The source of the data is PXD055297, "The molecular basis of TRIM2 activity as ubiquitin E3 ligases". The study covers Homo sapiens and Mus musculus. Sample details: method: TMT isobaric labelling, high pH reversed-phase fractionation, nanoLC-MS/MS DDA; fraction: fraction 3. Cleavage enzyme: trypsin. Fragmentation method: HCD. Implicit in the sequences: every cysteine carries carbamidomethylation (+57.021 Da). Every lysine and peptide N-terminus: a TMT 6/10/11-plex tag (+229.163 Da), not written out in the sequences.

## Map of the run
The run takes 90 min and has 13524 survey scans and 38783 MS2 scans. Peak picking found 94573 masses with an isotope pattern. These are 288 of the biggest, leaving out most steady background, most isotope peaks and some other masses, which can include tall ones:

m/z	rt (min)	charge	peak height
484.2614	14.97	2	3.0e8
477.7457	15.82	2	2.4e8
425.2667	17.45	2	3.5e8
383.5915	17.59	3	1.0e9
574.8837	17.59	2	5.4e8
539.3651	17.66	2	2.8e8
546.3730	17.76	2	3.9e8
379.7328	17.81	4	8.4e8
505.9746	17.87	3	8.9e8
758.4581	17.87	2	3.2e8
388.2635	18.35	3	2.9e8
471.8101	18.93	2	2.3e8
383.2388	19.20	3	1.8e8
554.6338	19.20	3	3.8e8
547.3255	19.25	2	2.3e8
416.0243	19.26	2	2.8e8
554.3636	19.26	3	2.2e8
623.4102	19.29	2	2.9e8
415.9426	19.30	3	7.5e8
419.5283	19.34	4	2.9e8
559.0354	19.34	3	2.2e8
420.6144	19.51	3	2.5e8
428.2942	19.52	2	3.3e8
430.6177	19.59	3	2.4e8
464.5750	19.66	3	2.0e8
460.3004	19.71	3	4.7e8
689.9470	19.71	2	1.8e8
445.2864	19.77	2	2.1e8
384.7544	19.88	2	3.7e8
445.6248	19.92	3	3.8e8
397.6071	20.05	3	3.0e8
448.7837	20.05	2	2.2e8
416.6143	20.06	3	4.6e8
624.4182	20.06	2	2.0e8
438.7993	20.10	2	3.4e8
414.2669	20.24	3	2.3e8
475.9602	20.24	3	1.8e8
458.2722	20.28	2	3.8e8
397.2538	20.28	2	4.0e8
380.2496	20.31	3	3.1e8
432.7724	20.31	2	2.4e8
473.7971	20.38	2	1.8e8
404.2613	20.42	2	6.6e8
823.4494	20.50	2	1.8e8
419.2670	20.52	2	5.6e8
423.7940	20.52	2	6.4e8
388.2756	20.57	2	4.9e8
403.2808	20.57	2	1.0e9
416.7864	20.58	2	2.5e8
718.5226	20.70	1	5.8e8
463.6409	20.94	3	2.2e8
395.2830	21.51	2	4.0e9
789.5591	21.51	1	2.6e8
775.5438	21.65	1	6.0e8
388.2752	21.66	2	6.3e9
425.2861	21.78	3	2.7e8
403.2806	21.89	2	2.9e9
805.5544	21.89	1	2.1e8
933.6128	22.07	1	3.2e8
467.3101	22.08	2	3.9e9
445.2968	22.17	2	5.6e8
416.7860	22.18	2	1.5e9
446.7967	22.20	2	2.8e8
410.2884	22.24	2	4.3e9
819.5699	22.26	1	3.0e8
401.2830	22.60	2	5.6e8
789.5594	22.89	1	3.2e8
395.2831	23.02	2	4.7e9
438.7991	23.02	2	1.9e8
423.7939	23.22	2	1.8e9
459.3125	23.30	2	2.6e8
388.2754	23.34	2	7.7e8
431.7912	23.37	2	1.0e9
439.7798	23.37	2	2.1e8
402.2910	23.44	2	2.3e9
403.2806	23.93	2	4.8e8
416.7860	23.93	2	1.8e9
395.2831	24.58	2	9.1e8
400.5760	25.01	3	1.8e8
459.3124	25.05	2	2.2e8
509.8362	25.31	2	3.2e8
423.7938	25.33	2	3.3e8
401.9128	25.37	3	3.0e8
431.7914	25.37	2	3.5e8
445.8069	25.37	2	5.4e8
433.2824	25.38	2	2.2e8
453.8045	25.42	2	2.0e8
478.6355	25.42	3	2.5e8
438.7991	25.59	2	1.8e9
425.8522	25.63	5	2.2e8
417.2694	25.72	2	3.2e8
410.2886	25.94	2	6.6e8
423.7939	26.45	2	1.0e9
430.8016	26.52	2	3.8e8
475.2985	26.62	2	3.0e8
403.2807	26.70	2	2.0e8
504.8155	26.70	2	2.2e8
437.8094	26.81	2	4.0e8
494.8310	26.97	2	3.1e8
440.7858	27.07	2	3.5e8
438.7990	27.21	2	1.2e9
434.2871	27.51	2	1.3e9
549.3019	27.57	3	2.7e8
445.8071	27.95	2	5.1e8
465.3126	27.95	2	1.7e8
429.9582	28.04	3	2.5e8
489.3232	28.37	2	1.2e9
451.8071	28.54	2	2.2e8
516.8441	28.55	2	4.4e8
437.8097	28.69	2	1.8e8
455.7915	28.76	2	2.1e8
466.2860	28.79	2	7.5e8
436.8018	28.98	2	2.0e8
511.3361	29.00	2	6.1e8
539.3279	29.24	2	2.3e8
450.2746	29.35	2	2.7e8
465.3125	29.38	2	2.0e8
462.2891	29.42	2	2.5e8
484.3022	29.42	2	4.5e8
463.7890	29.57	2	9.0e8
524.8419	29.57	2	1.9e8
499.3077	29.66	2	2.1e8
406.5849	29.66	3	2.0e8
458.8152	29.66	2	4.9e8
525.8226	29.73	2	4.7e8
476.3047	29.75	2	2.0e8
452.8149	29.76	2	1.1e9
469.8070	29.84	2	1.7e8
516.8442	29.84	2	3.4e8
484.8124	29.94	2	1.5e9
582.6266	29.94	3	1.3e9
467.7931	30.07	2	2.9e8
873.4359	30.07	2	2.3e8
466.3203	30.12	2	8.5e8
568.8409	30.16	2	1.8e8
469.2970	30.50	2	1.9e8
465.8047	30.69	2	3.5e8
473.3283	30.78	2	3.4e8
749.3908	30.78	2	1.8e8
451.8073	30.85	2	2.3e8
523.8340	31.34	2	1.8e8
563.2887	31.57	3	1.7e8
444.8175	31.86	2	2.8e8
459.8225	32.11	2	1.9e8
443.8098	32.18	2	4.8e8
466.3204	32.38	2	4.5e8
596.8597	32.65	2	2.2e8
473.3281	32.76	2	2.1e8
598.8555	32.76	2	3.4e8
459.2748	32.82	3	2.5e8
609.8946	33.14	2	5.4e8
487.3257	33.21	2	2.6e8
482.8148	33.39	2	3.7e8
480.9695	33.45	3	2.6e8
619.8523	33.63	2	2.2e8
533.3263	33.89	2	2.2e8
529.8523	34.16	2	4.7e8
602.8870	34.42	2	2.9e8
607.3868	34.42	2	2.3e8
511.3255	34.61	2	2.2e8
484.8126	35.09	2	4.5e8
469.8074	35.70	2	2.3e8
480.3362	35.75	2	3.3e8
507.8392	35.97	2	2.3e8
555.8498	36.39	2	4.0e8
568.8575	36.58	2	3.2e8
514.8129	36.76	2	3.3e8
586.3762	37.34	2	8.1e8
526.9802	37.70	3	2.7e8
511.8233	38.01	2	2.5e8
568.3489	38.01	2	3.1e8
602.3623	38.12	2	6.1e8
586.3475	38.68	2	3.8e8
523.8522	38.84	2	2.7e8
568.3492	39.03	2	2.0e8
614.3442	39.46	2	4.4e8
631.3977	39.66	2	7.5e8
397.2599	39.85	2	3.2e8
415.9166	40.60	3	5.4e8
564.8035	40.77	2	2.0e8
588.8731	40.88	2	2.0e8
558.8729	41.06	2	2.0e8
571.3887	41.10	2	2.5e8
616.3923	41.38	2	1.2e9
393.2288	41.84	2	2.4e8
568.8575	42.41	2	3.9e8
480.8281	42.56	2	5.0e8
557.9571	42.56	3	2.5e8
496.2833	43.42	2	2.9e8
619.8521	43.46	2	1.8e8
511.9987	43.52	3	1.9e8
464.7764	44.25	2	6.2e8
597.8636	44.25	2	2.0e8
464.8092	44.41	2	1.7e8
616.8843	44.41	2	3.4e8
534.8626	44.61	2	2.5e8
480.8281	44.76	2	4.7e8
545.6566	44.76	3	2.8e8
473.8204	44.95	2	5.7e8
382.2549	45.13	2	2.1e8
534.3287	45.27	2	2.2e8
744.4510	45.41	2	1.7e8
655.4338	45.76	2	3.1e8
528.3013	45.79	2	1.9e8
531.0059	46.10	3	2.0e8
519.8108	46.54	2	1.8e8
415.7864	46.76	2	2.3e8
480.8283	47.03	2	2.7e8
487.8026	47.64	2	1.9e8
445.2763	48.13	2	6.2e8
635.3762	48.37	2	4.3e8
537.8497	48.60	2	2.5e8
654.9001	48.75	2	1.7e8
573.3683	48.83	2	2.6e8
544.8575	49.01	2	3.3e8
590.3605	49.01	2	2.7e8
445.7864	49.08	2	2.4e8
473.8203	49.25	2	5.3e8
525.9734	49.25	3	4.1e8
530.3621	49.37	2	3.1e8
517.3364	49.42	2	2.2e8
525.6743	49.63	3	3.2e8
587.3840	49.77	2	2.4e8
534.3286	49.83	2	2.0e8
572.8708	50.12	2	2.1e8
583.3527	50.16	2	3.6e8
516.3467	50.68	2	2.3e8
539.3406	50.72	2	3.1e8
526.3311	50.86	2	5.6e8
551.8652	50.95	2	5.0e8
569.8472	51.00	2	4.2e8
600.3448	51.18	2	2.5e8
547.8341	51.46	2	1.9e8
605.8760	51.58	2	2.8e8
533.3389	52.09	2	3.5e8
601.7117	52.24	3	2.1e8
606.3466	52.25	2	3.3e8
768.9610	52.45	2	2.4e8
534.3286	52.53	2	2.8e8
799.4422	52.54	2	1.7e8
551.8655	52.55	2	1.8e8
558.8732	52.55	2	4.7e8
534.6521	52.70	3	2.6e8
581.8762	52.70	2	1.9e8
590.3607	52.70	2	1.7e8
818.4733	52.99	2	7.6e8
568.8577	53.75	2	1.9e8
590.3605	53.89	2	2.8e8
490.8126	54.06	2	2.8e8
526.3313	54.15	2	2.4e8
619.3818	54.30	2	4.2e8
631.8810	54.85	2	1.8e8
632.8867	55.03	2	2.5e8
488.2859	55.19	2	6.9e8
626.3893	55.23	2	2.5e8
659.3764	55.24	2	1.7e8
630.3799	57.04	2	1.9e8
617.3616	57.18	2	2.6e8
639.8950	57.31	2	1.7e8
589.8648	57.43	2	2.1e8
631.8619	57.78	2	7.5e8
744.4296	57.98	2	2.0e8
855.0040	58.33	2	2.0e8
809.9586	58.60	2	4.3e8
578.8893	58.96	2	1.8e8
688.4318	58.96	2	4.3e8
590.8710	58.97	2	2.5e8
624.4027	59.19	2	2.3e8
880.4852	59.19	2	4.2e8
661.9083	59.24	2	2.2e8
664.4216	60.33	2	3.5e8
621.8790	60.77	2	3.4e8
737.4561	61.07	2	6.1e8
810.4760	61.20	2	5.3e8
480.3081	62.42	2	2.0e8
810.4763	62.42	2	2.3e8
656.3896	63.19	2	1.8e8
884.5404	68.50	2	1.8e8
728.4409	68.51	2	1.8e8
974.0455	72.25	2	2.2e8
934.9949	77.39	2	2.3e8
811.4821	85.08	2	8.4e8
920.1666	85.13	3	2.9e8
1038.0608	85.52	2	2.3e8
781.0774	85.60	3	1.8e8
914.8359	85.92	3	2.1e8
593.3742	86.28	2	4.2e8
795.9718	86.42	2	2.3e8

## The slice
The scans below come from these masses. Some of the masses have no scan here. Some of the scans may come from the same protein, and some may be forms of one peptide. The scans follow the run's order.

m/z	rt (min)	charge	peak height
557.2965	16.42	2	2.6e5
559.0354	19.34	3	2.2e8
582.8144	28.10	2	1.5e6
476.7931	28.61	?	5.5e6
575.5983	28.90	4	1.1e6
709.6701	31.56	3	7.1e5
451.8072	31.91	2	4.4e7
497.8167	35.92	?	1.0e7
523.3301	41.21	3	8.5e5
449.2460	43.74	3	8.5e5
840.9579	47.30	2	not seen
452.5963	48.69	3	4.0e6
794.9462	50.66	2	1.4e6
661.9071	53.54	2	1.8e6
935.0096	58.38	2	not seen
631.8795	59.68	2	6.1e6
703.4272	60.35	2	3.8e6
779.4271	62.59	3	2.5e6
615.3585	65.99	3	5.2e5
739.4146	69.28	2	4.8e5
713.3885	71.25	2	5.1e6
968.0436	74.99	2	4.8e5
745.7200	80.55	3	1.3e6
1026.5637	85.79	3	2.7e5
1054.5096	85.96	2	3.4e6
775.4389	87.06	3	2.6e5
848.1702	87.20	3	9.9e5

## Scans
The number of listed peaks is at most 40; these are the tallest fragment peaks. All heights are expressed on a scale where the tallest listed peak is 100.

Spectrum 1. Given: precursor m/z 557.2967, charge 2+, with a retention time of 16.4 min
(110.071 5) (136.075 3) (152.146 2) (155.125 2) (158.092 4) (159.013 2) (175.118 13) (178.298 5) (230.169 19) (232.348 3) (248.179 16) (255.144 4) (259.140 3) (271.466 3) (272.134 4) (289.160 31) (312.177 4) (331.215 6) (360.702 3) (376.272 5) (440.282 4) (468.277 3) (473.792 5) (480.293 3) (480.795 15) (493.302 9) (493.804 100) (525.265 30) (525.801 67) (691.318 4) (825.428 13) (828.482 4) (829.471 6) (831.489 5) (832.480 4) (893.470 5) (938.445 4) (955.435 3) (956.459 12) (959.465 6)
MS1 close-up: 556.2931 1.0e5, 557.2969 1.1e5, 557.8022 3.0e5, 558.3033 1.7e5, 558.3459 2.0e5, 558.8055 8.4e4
First choice: no confident match

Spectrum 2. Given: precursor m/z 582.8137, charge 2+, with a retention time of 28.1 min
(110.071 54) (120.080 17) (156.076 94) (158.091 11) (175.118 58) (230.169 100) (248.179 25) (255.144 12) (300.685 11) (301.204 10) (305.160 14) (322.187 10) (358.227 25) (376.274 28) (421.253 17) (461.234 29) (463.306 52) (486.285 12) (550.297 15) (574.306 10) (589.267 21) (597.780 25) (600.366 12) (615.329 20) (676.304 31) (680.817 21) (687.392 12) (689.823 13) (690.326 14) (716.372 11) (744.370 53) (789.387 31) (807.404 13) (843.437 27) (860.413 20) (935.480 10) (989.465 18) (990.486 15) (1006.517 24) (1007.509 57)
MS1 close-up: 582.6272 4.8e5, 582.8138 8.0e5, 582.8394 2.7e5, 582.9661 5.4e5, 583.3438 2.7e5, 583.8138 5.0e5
First choice: QQEEVFR 99%
Ion assignments: 175.118 (y1+) | 322.187 (y2+) | 421.253 (y3+) | 550.297 (y4+) | 807.404 (y6+) | 358.227 (b1+) | 486.285 (b2+) | 615.329 (b3+) | 744.370 (b4+) | 843.437 (b5+) | 158.091 (y1-NH3+) | 305.160 (y2-NH3+) | 789.387 (y6-H2O+) | 716.372 (a4+) | 574.306 (precursor-NH3++) | 120.080 (immonium F) | 230.169 (intact tag)

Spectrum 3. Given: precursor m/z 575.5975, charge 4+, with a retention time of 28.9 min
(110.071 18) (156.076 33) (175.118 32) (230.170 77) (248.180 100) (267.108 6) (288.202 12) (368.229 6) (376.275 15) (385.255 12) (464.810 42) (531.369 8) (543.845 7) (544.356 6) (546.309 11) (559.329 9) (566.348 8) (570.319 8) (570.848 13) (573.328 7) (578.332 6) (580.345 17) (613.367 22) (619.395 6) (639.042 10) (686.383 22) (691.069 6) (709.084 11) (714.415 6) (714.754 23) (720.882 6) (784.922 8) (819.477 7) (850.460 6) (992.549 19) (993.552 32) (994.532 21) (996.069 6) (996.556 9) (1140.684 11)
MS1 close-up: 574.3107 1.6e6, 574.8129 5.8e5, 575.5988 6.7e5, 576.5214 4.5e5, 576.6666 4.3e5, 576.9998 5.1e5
First choice: STQQQKPDSVKPLR 99%
Ion assignments: 175.118 (y1+) | 288.202 (y2+) | 385.255 (y3+) | 464.810 (y6++) | 1140.684 (y8+) | 570.848 (y8++) | 546.309 (b3+) | 580.345 (b6++) | 686.383 (b8++) | 639.042 (b11+++) | 709.084 (b13+++) | 368.229 (y3-NH3+) | 230.170 (intact tag)

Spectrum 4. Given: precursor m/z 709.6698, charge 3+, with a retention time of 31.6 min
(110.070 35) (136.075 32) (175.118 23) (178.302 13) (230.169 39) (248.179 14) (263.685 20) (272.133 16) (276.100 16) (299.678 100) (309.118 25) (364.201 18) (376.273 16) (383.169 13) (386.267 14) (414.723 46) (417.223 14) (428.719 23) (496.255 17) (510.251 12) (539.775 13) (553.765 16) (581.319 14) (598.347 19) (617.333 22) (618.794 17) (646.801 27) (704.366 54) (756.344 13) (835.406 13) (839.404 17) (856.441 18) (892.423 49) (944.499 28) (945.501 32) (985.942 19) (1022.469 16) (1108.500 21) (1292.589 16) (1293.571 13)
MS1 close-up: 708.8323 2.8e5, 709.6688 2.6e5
First choice: RPDEEYSEGMSTVQNR 99%
Ion assignments: 175.118 (y1+) | 417.223 (y3+) | 617.333 (y5+) | 704.366 (y6+) | 835.406 (y7+) | 892.423 (y8+) | 1108.500 (y10+) | 386.267 (b1+) | 598.347 (b3+) | 299.678 (b3++) | 364.201 (b4++) | 856.441 (b5+) | 428.719 (b5++) | 510.251 (b6++) | 553.765 (b7++) | 1292.589 (b9+) | 646.801 (b9++) | 272.133 (y2-NH3+) | 581.319 (b3-NH3+) | 839.404 (b5-NH3+) | 276.100 (GMS internal) | 136.075 (immonium Y) | 230.169 (intact tag)

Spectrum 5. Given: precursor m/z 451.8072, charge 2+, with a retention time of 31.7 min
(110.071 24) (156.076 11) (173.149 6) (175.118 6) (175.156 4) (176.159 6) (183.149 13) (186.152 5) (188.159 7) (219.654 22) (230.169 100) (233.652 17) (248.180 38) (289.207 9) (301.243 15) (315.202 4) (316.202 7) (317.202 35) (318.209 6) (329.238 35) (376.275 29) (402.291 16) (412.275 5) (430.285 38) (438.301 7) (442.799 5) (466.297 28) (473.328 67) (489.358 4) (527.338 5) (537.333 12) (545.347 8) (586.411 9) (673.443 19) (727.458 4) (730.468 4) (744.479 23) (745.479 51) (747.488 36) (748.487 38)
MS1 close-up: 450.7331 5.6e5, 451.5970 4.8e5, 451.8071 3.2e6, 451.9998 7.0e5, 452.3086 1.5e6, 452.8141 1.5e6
First choice: not identified

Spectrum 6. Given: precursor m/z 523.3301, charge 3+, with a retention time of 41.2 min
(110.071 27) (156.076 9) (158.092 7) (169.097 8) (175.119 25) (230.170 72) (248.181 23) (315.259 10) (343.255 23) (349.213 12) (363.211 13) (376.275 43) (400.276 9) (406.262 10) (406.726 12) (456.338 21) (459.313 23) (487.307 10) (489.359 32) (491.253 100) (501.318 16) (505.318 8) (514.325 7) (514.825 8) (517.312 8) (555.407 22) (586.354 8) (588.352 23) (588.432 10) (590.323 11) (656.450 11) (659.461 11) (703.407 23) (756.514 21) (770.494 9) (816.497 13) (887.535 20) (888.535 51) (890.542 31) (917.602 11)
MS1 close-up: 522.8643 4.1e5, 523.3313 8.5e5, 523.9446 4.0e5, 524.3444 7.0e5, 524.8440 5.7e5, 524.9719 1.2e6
First choice: SLGTHSPAVLK 90%
Ion assignments: 376.275 (y1+) | 489.359 (y2+) | 588.432 (y3+) | 659.461 (y4+) | 756.514 (y5+) | 487.307 (b3+) | 588.352 (b4+) | 363.211 (b5++) | 406.726 (b6++) | 459.313 (a3+) | 517.312 (precursor-H2O+++) | 110.071 (immonium H) | 230.170 (intact tag)

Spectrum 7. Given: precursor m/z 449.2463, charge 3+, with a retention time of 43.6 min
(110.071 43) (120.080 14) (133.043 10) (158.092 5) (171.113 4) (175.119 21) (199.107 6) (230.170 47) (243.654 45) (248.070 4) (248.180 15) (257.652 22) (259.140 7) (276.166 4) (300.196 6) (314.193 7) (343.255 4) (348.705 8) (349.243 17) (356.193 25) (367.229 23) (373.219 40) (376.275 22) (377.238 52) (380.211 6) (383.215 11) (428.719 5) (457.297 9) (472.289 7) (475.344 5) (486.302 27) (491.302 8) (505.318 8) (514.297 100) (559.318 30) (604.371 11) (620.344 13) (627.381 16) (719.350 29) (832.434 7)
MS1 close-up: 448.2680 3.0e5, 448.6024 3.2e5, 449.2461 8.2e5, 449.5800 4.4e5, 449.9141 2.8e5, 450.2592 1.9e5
First choice: FHLCSVPTR 99%
Ion assignments: 175.119 (y1+) | 276.166 (y2+) | 373.219 (y3+) | 472.289 (y4+) | 559.318 (y5+) | 719.350 (y6+) | 832.434 (y7+) | 377.238 (b1+) | 514.297 (b2+) | 257.652 (b2++) | 627.381 (b3+) | 314.193 (b3++) | 158.092 (y1-NH3+) | 259.140 (y2-NH3+) | 356.193 (y3-NH3+) | 428.719 (b5-H2O++) | 349.243 (a1+) | 486.302 (a2+) | 171.113 (PT-CO internal) | 199.107 (PT internal) | 248.070 (CS internal) | 110.071 (immonium H) | 120.080 (immonium F) | 133.043 (immonium C(cam)) | 230.170 (intact tag)

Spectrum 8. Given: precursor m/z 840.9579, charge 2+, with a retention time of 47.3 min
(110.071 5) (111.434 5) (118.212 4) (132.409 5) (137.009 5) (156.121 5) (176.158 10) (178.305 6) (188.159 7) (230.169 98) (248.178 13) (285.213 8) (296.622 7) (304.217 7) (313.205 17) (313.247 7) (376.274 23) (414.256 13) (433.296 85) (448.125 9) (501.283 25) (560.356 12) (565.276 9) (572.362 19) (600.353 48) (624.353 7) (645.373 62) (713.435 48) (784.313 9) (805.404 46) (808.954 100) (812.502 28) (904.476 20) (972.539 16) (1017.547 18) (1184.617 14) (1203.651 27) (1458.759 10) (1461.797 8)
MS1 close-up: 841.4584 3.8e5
First choice: M(ox)TSVLVCPDGK 99%
Ion assignments: 376.274 (y1+) | 433.296 (y2+) | 645.373 (y4+) | 805.404 (y5+) | 904.476 (y6+) | 1017.547 (y7+) | 1203.651 (y9+) | 565.276 (b3+) | 414.256 (b2-CH4SO+) | 501.283 (b3-CH4SO+) | 600.353 (b4-CH4SO+) | 713.435 (b5-CH4SO+) | 812.502 (b6-CH4SO+) | 972.539 (b7-CH4SO+) | 1184.617 (b9-CH4SO+) | 808.954 (precursor-CH4SO++) | 230.169 (intact tag)

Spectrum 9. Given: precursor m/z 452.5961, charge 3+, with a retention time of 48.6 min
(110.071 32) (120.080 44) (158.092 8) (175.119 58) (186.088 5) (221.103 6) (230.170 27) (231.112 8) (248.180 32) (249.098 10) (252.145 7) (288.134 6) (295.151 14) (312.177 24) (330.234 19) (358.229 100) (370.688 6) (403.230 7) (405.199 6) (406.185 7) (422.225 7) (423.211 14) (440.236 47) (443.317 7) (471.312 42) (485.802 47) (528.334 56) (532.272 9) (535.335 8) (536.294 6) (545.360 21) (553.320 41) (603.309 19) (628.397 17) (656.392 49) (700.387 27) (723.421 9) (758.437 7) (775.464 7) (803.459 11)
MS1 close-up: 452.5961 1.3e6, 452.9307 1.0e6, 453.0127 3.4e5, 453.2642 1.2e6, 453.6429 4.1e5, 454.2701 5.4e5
First choice: QLGQFLQHR 99%
Ion assignments: 175.119 (y1+) | 312.177 (y2+) | 440.236 (y3+) | 553.320 (y4+) | 700.387 (y5+) | 358.229 (b1+) | 471.312 (b2+) | 528.334 (b3+) | 656.392 (b4+) | 803.459 (b5+) | 158.092 (y1-NH3+) | 295.151 (y2-NH3+) | 422.225 (y3-H2O+) | 423.211 (y3-NH3+) | 536.294 (y4-NH3+) | 330.234 (a1+) | 443.317 (a2+) | 628.397 (a4+) | 775.464 (a5+) | 186.088 (GQ internal) | 110.071 (immonium H) | 120.080 (immonium F) | 230.170 (intact tag)

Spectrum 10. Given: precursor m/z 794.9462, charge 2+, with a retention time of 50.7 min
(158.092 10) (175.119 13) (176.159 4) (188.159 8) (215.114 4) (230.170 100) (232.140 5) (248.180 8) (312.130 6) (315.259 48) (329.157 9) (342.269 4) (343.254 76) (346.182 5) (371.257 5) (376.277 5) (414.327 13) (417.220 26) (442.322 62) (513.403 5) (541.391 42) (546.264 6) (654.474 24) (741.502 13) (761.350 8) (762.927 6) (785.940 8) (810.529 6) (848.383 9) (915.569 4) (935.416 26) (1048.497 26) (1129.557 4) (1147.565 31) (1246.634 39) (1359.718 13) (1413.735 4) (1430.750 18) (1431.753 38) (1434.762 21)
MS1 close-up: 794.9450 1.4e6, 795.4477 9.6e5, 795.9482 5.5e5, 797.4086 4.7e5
First choice: LVVLSSSQEANGR 99%
Ion assignments: 175.119 (y1+) | 232.140 (y2+) | 346.182 (y3+) | 417.220 (y4+) | 546.264 (y5+) | 761.350 (y7+) | 848.383 (y8+) | 935.416 (y9+) | 1048.497 (y10+) | 1147.565 (y11+) | 1246.634 (y12+) | 343.254 (b1+) | 442.322 (b2+) | 541.391 (b3+) | 654.474 (b4+) | 741.502 (b5+) | 915.569 (b7+) | 158.092 (y1-NH3+) | 215.114 (y2-NH3+) | 329.157 (y3-NH3+) | 1129.557 (y11-H2O+) | 810.529 (b6-H2O+) | 315.259 (a1+) | 414.327 (a2+) | 785.940 (precursor-H2O++) | 230.170 (intact tag)

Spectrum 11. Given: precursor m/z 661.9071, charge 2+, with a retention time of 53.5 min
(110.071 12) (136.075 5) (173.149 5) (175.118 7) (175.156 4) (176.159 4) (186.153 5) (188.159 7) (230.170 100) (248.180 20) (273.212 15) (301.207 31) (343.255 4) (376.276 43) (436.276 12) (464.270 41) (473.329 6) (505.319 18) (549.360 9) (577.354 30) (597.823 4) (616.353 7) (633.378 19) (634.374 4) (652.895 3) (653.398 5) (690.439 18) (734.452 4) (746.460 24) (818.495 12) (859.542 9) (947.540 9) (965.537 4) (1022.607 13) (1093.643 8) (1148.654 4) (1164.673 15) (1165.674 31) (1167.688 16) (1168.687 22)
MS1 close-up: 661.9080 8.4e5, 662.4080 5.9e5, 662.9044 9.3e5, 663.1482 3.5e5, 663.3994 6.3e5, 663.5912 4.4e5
First choice: AYILQEK 85% / AYLLQEK 15%
The I/L forms fit the peaks equally well.
Ion assignments, assuming the first: 376.276 (y1+) | 505.319 (y2+) | 633.378 (y3+) | 746.460 (y4+) | 859.542 (y5+) | 1022.607 (y6+) | 301.207 (b1+) | 464.270 (b2+) | 577.354 (b3+) | 690.439 (b4+) | 818.495 (b5+) | 947.540 (b6+) | 616.353 (y3-NH3+) | 273.212 (a1+) | 436.276 (a2+) | 549.360 (a3+) | 653.398 (precursor-NH3++) | 136.075 (immonium Y) | 230.170 (intact tag)

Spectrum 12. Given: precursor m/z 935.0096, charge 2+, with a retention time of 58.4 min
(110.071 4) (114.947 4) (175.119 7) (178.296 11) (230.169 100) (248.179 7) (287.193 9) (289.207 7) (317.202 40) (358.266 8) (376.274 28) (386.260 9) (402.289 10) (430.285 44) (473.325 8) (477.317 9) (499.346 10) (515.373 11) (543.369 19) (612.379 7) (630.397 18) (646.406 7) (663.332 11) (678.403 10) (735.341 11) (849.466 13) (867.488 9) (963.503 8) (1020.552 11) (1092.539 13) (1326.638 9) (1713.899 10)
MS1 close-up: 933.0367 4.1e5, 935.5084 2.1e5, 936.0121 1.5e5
First choice: SLISFENGNSNTK 99%
Ion assignments: 376.274 (y1+) | 477.317 (y2+) | 678.403 (y4+) | 849.466 (y6+) | 963.503 (y7+) | 1092.539 (y8+) | 1326.638 (y10+) | 317.202 (b1+) | 430.285 (b2+) | 543.369 (b3+) | 630.397 (b4+) | 1020.552 (b7+) | 358.266 (y1-H2O+) | 289.207 (a1+) | 402.289 (a2+) | 515.373 (a3+) | 230.169 (intact tag)

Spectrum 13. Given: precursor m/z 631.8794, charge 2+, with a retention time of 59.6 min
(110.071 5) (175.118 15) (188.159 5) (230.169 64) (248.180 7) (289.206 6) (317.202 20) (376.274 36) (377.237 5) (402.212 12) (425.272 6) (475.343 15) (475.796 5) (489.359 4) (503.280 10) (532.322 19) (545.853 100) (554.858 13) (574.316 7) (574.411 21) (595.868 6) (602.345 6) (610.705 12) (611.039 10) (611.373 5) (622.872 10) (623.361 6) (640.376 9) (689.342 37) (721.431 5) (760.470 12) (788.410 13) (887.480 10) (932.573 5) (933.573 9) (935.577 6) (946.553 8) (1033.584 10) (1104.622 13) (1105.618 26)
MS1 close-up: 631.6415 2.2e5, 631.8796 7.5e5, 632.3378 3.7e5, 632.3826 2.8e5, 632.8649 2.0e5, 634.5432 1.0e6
First choice: SWADVVK 99%
Ion assignments: 376.274 (y1+) | 475.343 (y2+) | 574.411 (y3+) | 760.470 (y5+) | 946.553 (y6+) | 317.202 (b1+) | 503.280 (b2+) | 574.316 (b3+) | 689.342 (b4+) | 788.410 (b5+) | 887.480 (b6+) | 289.206 (a1+) | 622.872 (precursor-H2O++) | 623.361 (precursor-NH3++) | 230.169 (intact tag)

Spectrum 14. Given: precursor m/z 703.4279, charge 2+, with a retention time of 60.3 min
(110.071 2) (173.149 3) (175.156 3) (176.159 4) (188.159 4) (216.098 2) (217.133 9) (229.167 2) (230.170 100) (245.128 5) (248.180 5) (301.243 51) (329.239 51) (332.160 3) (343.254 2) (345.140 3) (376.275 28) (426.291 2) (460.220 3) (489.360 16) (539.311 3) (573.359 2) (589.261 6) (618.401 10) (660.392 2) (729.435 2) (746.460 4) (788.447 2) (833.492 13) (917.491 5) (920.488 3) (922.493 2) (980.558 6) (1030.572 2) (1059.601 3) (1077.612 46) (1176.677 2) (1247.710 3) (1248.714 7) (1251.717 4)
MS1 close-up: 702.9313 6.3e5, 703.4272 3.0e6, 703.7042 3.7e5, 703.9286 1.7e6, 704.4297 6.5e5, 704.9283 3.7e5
First choice: VPFSQEIK 99%
Ion assignments: 376.275 (y1+) | 489.360 (y2+) | 618.401 (y3+) | 746.460 (y4+) | 833.492 (y5+) | 980.558 (y6+) | 1077.612 (y7+) | 539.311 (y7++) | 329.239 (b1+) | 426.291 (b2+) | 573.359 (b3+) | 660.392 (b4+) | 788.447 (b5+) | 917.491 (b6+) | 1030.572 (b7+) | 729.435 (y4-NH3+) | 1059.601 (y7-H2O+) | 301.243 (a1+) | 216.098 (SQ internal) | 217.133 (PF-CO internal) | 245.128 (PF internal) | 332.160 (PFS internal) | 345.140 (SQE internal) | 460.220 (PFSQ internal) | 589.261 (PFSQE internal) | 230.170 (intact tag)

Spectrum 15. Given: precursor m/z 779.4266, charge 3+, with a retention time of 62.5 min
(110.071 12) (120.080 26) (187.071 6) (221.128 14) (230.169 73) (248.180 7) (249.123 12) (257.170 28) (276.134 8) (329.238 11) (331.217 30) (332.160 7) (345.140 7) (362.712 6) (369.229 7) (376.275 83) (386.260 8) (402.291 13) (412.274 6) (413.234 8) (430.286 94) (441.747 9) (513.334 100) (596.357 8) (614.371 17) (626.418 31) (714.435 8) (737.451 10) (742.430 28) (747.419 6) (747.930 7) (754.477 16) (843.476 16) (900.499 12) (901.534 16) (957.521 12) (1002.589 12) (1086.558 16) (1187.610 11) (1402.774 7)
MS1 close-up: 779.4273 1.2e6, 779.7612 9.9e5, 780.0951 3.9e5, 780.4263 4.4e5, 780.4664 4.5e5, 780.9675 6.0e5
First choice: TVPSQTGGETFTFQIHK 99%
Ion assignments: 376.275 (y1+) | 513.334 (y2+) | 257.170 (y2++) | 626.418 (y3+) | 754.477 (y4+) | 1002.589 (y6+) | 331.217 (b1+) | 430.286 (b2+) | 614.371 (b4+) | 742.430 (b5+) | 843.476 (b6+) | 900.499 (b7+) | 957.521 (b8+) | 1086.558 (b9+) | 1187.610 (b10+) | 737.451 (y4-NH3+) | 369.229 (y4-NH3++) | 412.274 (b2-H2O+) | 596.357 (b4-H2O+) | 402.291 (a2+) | 714.435 (a5+) | 187.071 (GE internal) | 221.128 (TF-CO internal) | 249.123 (TF internal) | 276.134 (FQ internal) | 345.140 (TGGE internal) | 110.071 (immonium H) | 120.080 (immonium F) | 230.169 (intact tag)

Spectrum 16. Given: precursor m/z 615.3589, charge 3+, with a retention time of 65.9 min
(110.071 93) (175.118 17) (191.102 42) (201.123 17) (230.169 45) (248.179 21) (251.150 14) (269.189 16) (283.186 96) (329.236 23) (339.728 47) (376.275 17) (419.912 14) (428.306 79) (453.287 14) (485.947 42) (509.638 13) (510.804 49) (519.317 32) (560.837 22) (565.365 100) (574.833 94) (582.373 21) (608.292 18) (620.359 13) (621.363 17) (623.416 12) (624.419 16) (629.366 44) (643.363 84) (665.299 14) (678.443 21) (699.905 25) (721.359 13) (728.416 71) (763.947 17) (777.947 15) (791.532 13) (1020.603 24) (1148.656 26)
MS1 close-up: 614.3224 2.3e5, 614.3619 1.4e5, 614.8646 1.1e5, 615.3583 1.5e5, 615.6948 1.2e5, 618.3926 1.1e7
First choice: VVHLLNDQHLGVVTA 99%
Ion assignments: 191.102 (y2+) | 329.236 (b1+) | 428.306 (b2+) | 565.365 (b3+) | 283.186 (b3++) | 678.443 (b4+) | 339.728 (b4++) | 791.532 (b5+) | 453.287 (b6++) | 1020.603 (b7+) | 510.804 (b7++) | 1148.656 (b8+) | 574.833 (b8++) | 643.363 (b9++) | 699.905 (b10++) | 728.416 (b11++) | 777.947 (b12++) | 201.123 (VT internal) | 251.150 (HL internal) | 110.071 (immonium H) | 230.169 (intact tag)

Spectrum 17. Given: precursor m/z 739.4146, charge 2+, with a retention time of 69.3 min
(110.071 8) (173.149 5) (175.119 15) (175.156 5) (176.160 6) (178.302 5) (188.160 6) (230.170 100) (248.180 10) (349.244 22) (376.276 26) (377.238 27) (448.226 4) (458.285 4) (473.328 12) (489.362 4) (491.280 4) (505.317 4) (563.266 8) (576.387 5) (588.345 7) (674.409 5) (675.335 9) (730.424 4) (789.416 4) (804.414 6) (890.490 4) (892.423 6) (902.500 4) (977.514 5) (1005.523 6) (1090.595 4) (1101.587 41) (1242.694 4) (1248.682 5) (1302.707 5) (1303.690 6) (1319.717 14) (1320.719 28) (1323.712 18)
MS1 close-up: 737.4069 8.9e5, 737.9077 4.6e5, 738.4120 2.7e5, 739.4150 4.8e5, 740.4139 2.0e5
First choice: FPSISESLVNR 99%
Ion assignments: 175.119 (y1+) | 588.345 (y5+) | 804.414 (y7+) | 1101.587 (y10+) | 377.238 (b1+) | 674.409 (b4+) | 890.490 (b6+) | 977.514 (b7+) | 1090.595 (b8+) | 1303.690 (b10+) | 349.244 (a1+) | 230.170 (intact tag)

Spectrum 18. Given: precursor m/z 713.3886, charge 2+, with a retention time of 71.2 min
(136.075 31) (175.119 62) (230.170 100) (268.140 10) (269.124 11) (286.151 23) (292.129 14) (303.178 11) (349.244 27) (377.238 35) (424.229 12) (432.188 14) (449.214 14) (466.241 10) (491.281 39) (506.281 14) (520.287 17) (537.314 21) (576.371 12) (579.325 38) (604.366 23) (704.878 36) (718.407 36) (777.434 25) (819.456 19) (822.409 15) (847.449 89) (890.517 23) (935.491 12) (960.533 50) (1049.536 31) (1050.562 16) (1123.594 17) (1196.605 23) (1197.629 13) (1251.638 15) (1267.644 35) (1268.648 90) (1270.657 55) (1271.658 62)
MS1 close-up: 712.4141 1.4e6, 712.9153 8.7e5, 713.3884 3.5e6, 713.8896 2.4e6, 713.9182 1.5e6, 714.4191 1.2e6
First choice: FNLNELYQR 99%
Ion assignments: 175.119 (y1+) | 303.178 (y2+) | 466.241 (y3+) | 579.325 (y4+) | 822.409 (y6+) | 935.491 (y7+) | 1049.536 (y8+) | 377.238 (b1+) | 491.281 (b2+) | 604.366 (b3+) | 718.407 (b4+) | 847.449 (b5+) | 960.533 (b6+) | 1123.594 (b7+) | 286.151 (y2-NH3+) | 449.214 (y3-NH3+) | 349.244 (a1+) | 576.371 (a3+) | 819.456 (a5+) | 704.878 (precursor-NH3++) | 292.129 (YQ internal) | 136.075 (immonium Y) | 230.170 (intact tag)

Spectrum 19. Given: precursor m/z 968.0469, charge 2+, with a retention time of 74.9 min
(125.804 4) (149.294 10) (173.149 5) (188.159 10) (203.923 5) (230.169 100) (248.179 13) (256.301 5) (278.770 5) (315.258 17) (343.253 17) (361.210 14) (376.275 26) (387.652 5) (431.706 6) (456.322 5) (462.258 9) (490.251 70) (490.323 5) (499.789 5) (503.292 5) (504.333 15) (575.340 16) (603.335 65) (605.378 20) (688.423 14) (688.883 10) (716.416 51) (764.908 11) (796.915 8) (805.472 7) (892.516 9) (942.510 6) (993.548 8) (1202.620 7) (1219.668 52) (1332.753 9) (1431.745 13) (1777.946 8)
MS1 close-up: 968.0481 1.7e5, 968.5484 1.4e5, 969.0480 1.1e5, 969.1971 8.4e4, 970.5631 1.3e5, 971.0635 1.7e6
First choice: MELLPETSSLTQK 99%
Ion assignments: 376.275 (y1+) | 504.333 (y2+) | 605.378 (y3+) | 892.516 (y6+) | 1219.668 (y9+) | 1332.753 (y10+) | 361.210 (b1+) | 490.251 (b2+) | 603.335 (b3+) | 716.416 (b4+) | 942.510 (b6+) | 1431.745 (b11+) | 462.258 (a2+) | 575.340 (a3+) | 688.423 (a4+) | 230.169 (intact tag)

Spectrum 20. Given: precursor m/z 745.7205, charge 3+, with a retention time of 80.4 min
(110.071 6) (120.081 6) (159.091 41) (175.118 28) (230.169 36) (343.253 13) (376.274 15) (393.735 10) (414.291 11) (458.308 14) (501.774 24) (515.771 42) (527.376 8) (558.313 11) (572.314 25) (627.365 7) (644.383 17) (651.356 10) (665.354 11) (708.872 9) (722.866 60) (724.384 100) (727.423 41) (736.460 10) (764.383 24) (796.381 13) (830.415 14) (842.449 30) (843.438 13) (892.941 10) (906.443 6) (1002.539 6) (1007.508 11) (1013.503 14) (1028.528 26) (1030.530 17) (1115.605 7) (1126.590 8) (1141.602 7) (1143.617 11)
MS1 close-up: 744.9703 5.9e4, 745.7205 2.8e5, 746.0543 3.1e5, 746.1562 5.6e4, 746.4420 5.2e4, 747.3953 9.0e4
First choice: unassigned

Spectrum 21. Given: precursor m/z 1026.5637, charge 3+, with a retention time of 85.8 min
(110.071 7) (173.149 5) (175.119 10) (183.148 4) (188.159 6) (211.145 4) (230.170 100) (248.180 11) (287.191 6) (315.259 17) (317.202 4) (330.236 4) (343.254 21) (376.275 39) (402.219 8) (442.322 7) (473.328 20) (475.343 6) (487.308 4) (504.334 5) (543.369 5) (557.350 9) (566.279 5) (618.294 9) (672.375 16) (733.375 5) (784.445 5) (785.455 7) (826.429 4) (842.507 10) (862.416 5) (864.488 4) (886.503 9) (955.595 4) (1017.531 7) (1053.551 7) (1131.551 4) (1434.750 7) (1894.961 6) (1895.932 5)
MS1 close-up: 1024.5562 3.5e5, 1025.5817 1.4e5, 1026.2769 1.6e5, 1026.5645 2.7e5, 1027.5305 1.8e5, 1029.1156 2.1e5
First choice: GAQLHQSQYYDTTLPLLLDSVQK via the M+1 peak 60% / LVTFLQHQQREEEAGPALALSLIER 10%
Different peptides fit this precursor.
Ion assignments, assuming the first: 376.275 (y1+) | 504.334 (y2+) | 287.191 (b1+) | 864.488 (b6+) | 487.308 (y2-NH3+) | 330.236 (a2+) | 110.071 (immonium H) | 230.170 (intact tag)

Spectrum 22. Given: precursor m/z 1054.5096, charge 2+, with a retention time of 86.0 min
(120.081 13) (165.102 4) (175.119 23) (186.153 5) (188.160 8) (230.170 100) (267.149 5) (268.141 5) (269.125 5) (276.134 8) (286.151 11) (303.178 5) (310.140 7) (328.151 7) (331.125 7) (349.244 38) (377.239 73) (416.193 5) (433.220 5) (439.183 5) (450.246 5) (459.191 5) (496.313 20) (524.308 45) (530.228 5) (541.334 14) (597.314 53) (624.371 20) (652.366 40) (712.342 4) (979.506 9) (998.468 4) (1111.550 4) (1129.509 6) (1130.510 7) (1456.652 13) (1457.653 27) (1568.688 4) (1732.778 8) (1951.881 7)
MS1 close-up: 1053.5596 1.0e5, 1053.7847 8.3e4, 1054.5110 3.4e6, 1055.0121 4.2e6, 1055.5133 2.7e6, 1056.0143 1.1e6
First choice: FFQPTEMASQDFFQR 95%
Ion assignments: 175.119 (y1+) | 303.178 (y2+) | 450.246 (y3+) | 597.314 (y4+) | 712.342 (y5+) | 998.468 (y8+) | 1129.509 (y9+) | 1456.652 (y12+) | 377.239 (b1+) | 524.308 (b2+) | 652.366 (b3+) | 979.506 (b6+) | 286.151 (y2-NH3+) | 433.220 (y3-NH3+) | 349.244 (a1+) | 496.313 (a2+) | 624.371 (a3+) | 276.134 (FQ internal) | 310.140 (PTE-H2O internal) | 328.151 (PTE internal) | 331.125 (SQD internal) | 459.191 (PTEM internal) | 530.228 (PTEMA internal) | 120.081 (immonium F) | 230.170 (intact tag) | 1130.510 (y9+ isotope)

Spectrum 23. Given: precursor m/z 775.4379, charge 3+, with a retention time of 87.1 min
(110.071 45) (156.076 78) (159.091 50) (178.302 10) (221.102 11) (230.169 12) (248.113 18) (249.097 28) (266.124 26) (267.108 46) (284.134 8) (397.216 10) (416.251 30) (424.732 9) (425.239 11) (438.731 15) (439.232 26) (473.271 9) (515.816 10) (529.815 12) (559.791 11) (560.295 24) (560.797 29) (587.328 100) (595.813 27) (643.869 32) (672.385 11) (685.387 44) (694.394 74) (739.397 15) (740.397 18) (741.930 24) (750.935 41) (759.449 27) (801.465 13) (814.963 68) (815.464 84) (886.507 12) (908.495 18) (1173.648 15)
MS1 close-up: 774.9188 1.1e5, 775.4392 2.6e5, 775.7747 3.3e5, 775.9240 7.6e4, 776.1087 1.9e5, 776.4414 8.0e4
First choice: EKDNIDITLQWLIQH 99%
Ion assignments: 156.076 (y1+) | 284.134 (y2+) | 397.216 (y3+) | 416.251 (b3++) | 473.271 (b4++) | 529.815 (b5++) | 1173.648 (b6+) | 587.328 (b6++) | 643.869 (b7++) | 694.394 (b8++) | 750.935 (b9++) | 814.963 (b10++) | 266.124 (y2-H2O+) | 267.108 (y2-NH3+) | 685.387 (b8-H2O++) | 741.930 (b9-H2O++) | 110.071 (immonium H) | 159.091 (immonium W) | 230.169 (intact tag) | 815.464 (b10++ isotope)

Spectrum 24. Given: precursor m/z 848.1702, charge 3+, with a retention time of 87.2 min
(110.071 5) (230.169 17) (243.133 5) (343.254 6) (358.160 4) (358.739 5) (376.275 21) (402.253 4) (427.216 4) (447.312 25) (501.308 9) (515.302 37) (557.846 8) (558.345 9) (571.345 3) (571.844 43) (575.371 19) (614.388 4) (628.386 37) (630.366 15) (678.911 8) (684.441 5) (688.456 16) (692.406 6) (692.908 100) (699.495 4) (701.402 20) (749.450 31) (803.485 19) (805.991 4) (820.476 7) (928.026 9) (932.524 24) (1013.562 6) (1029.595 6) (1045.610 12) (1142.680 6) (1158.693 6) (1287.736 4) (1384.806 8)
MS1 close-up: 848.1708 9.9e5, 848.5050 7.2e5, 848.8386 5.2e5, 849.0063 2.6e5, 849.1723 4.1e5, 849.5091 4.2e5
First choice: KESPELLELIEDLQAK 99%
Ion assignments: 376.275 (y1+) | 447.312 (y2+) | 575.371 (y3+) | 688.456 (y4+) | 803.485 (y5+) | 932.524 (y6+) | 1045.610 (y7+) | 1158.693 (y8+) | 1287.736 (y9+) | 358.739 (b2++) | 402.253 (b3++) | 1029.595 (b5+) | 515.302 (b5++) | 1142.680 (b6+) | 571.844 (b6++) | 628.386 (b7++) | 1384.806 (b8+) | 692.908 (b8++) | 749.450 (b9++) | 805.991 (b10++) | 928.026 (b12++) | 558.345 (y3-NH3+) | 692.406 (y10-NH3++) | 243.133 (EL internal) | 358.160 (IED internal) | 427.216 (SPEL internal) | 230.169 (intact tag)

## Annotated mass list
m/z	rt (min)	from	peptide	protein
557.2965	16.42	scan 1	no label	-
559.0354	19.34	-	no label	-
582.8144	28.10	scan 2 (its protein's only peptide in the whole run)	QQEEVFR	Rsrc2 (rests on one peptide)
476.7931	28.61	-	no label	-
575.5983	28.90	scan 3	STQQQKPDSVKPLR	Mki67
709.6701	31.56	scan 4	RPDEEYSEGMSTVQNR	Znf654
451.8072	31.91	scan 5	no label	-
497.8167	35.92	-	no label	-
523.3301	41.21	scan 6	SLGTHSPAVLK	Mki67
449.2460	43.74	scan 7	FHLCSVPTR	Ap2a2
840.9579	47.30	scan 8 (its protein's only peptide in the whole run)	M(ox)TSVLVCPDGK	IDH1 (or a close relative) (rests on one peptide)
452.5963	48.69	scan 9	QLGQFLQHR	Ap2a2 (or a close relative)
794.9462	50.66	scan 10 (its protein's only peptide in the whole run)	LVVLSSSQEANGR	Ttc28 (rests on one peptide)
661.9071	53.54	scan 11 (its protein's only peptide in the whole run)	AYILQEK	Tmem132c (or a close relative) (rests on one peptide)
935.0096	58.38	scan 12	SLISFENGNSNTK	Znf654
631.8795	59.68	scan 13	SWADVVK	Mki67
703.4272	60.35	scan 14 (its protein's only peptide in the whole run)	VPFSQEIK	Pi4k2a (rests on one peptide)
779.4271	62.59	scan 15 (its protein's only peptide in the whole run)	TVPSQTGGETFTFQIHK	Hat1 (rests on one peptide)
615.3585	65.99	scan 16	VVHLLNDQHLGVVTA	Ap2a2
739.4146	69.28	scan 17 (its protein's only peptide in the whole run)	FPSISESLVNR	Arhgef11 (rests on one peptide)
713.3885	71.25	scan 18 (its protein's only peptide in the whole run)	FNLNELYQR	Tmx2 (rests on one peptide)
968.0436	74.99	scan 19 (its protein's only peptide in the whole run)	MELLPETSSLTQK	Cfap36 (rests on one peptide)
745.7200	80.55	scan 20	no label	-
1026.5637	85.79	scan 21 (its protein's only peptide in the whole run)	GAQLHQSQYYDTTLPLLLDSVQK via the M+1 peak (uncertain)	Fer, if the peptide is right (rests on one peptide)
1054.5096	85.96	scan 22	FFQPTEMASQDFFQR	Ap2a2
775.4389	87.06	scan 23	EKDNIDITLQWLIQH	Arl8a (or a close relative)
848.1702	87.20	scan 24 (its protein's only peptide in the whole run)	KESPELLELIEDLQAK	Utp3 (rests on one peptide)

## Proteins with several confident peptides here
- Scans 3, 6 and 13: 3 peptides of Proliferation marker protein Ki-67 (Mki67, E9PVX6). These scans cover residues 498-508, 600-606 and 2886-2899 of its 3177 residues.
- Scans 4 and 12: 2 peptides of Zinc finger protein 654 (Znf654, Q9DAU9). These scans cover residues 417-432 and 618-630 of its 1112 residues.
- Scans 7, 9, 16 and 22: 4 peptides of AP-2 complex subunit alpha-2 (Ap2a2, P17427). These scans cover residues 192-206, 332-340, 529-537 and 825-839 of its 938 residues. 1 of the peptides could also come from a close relative.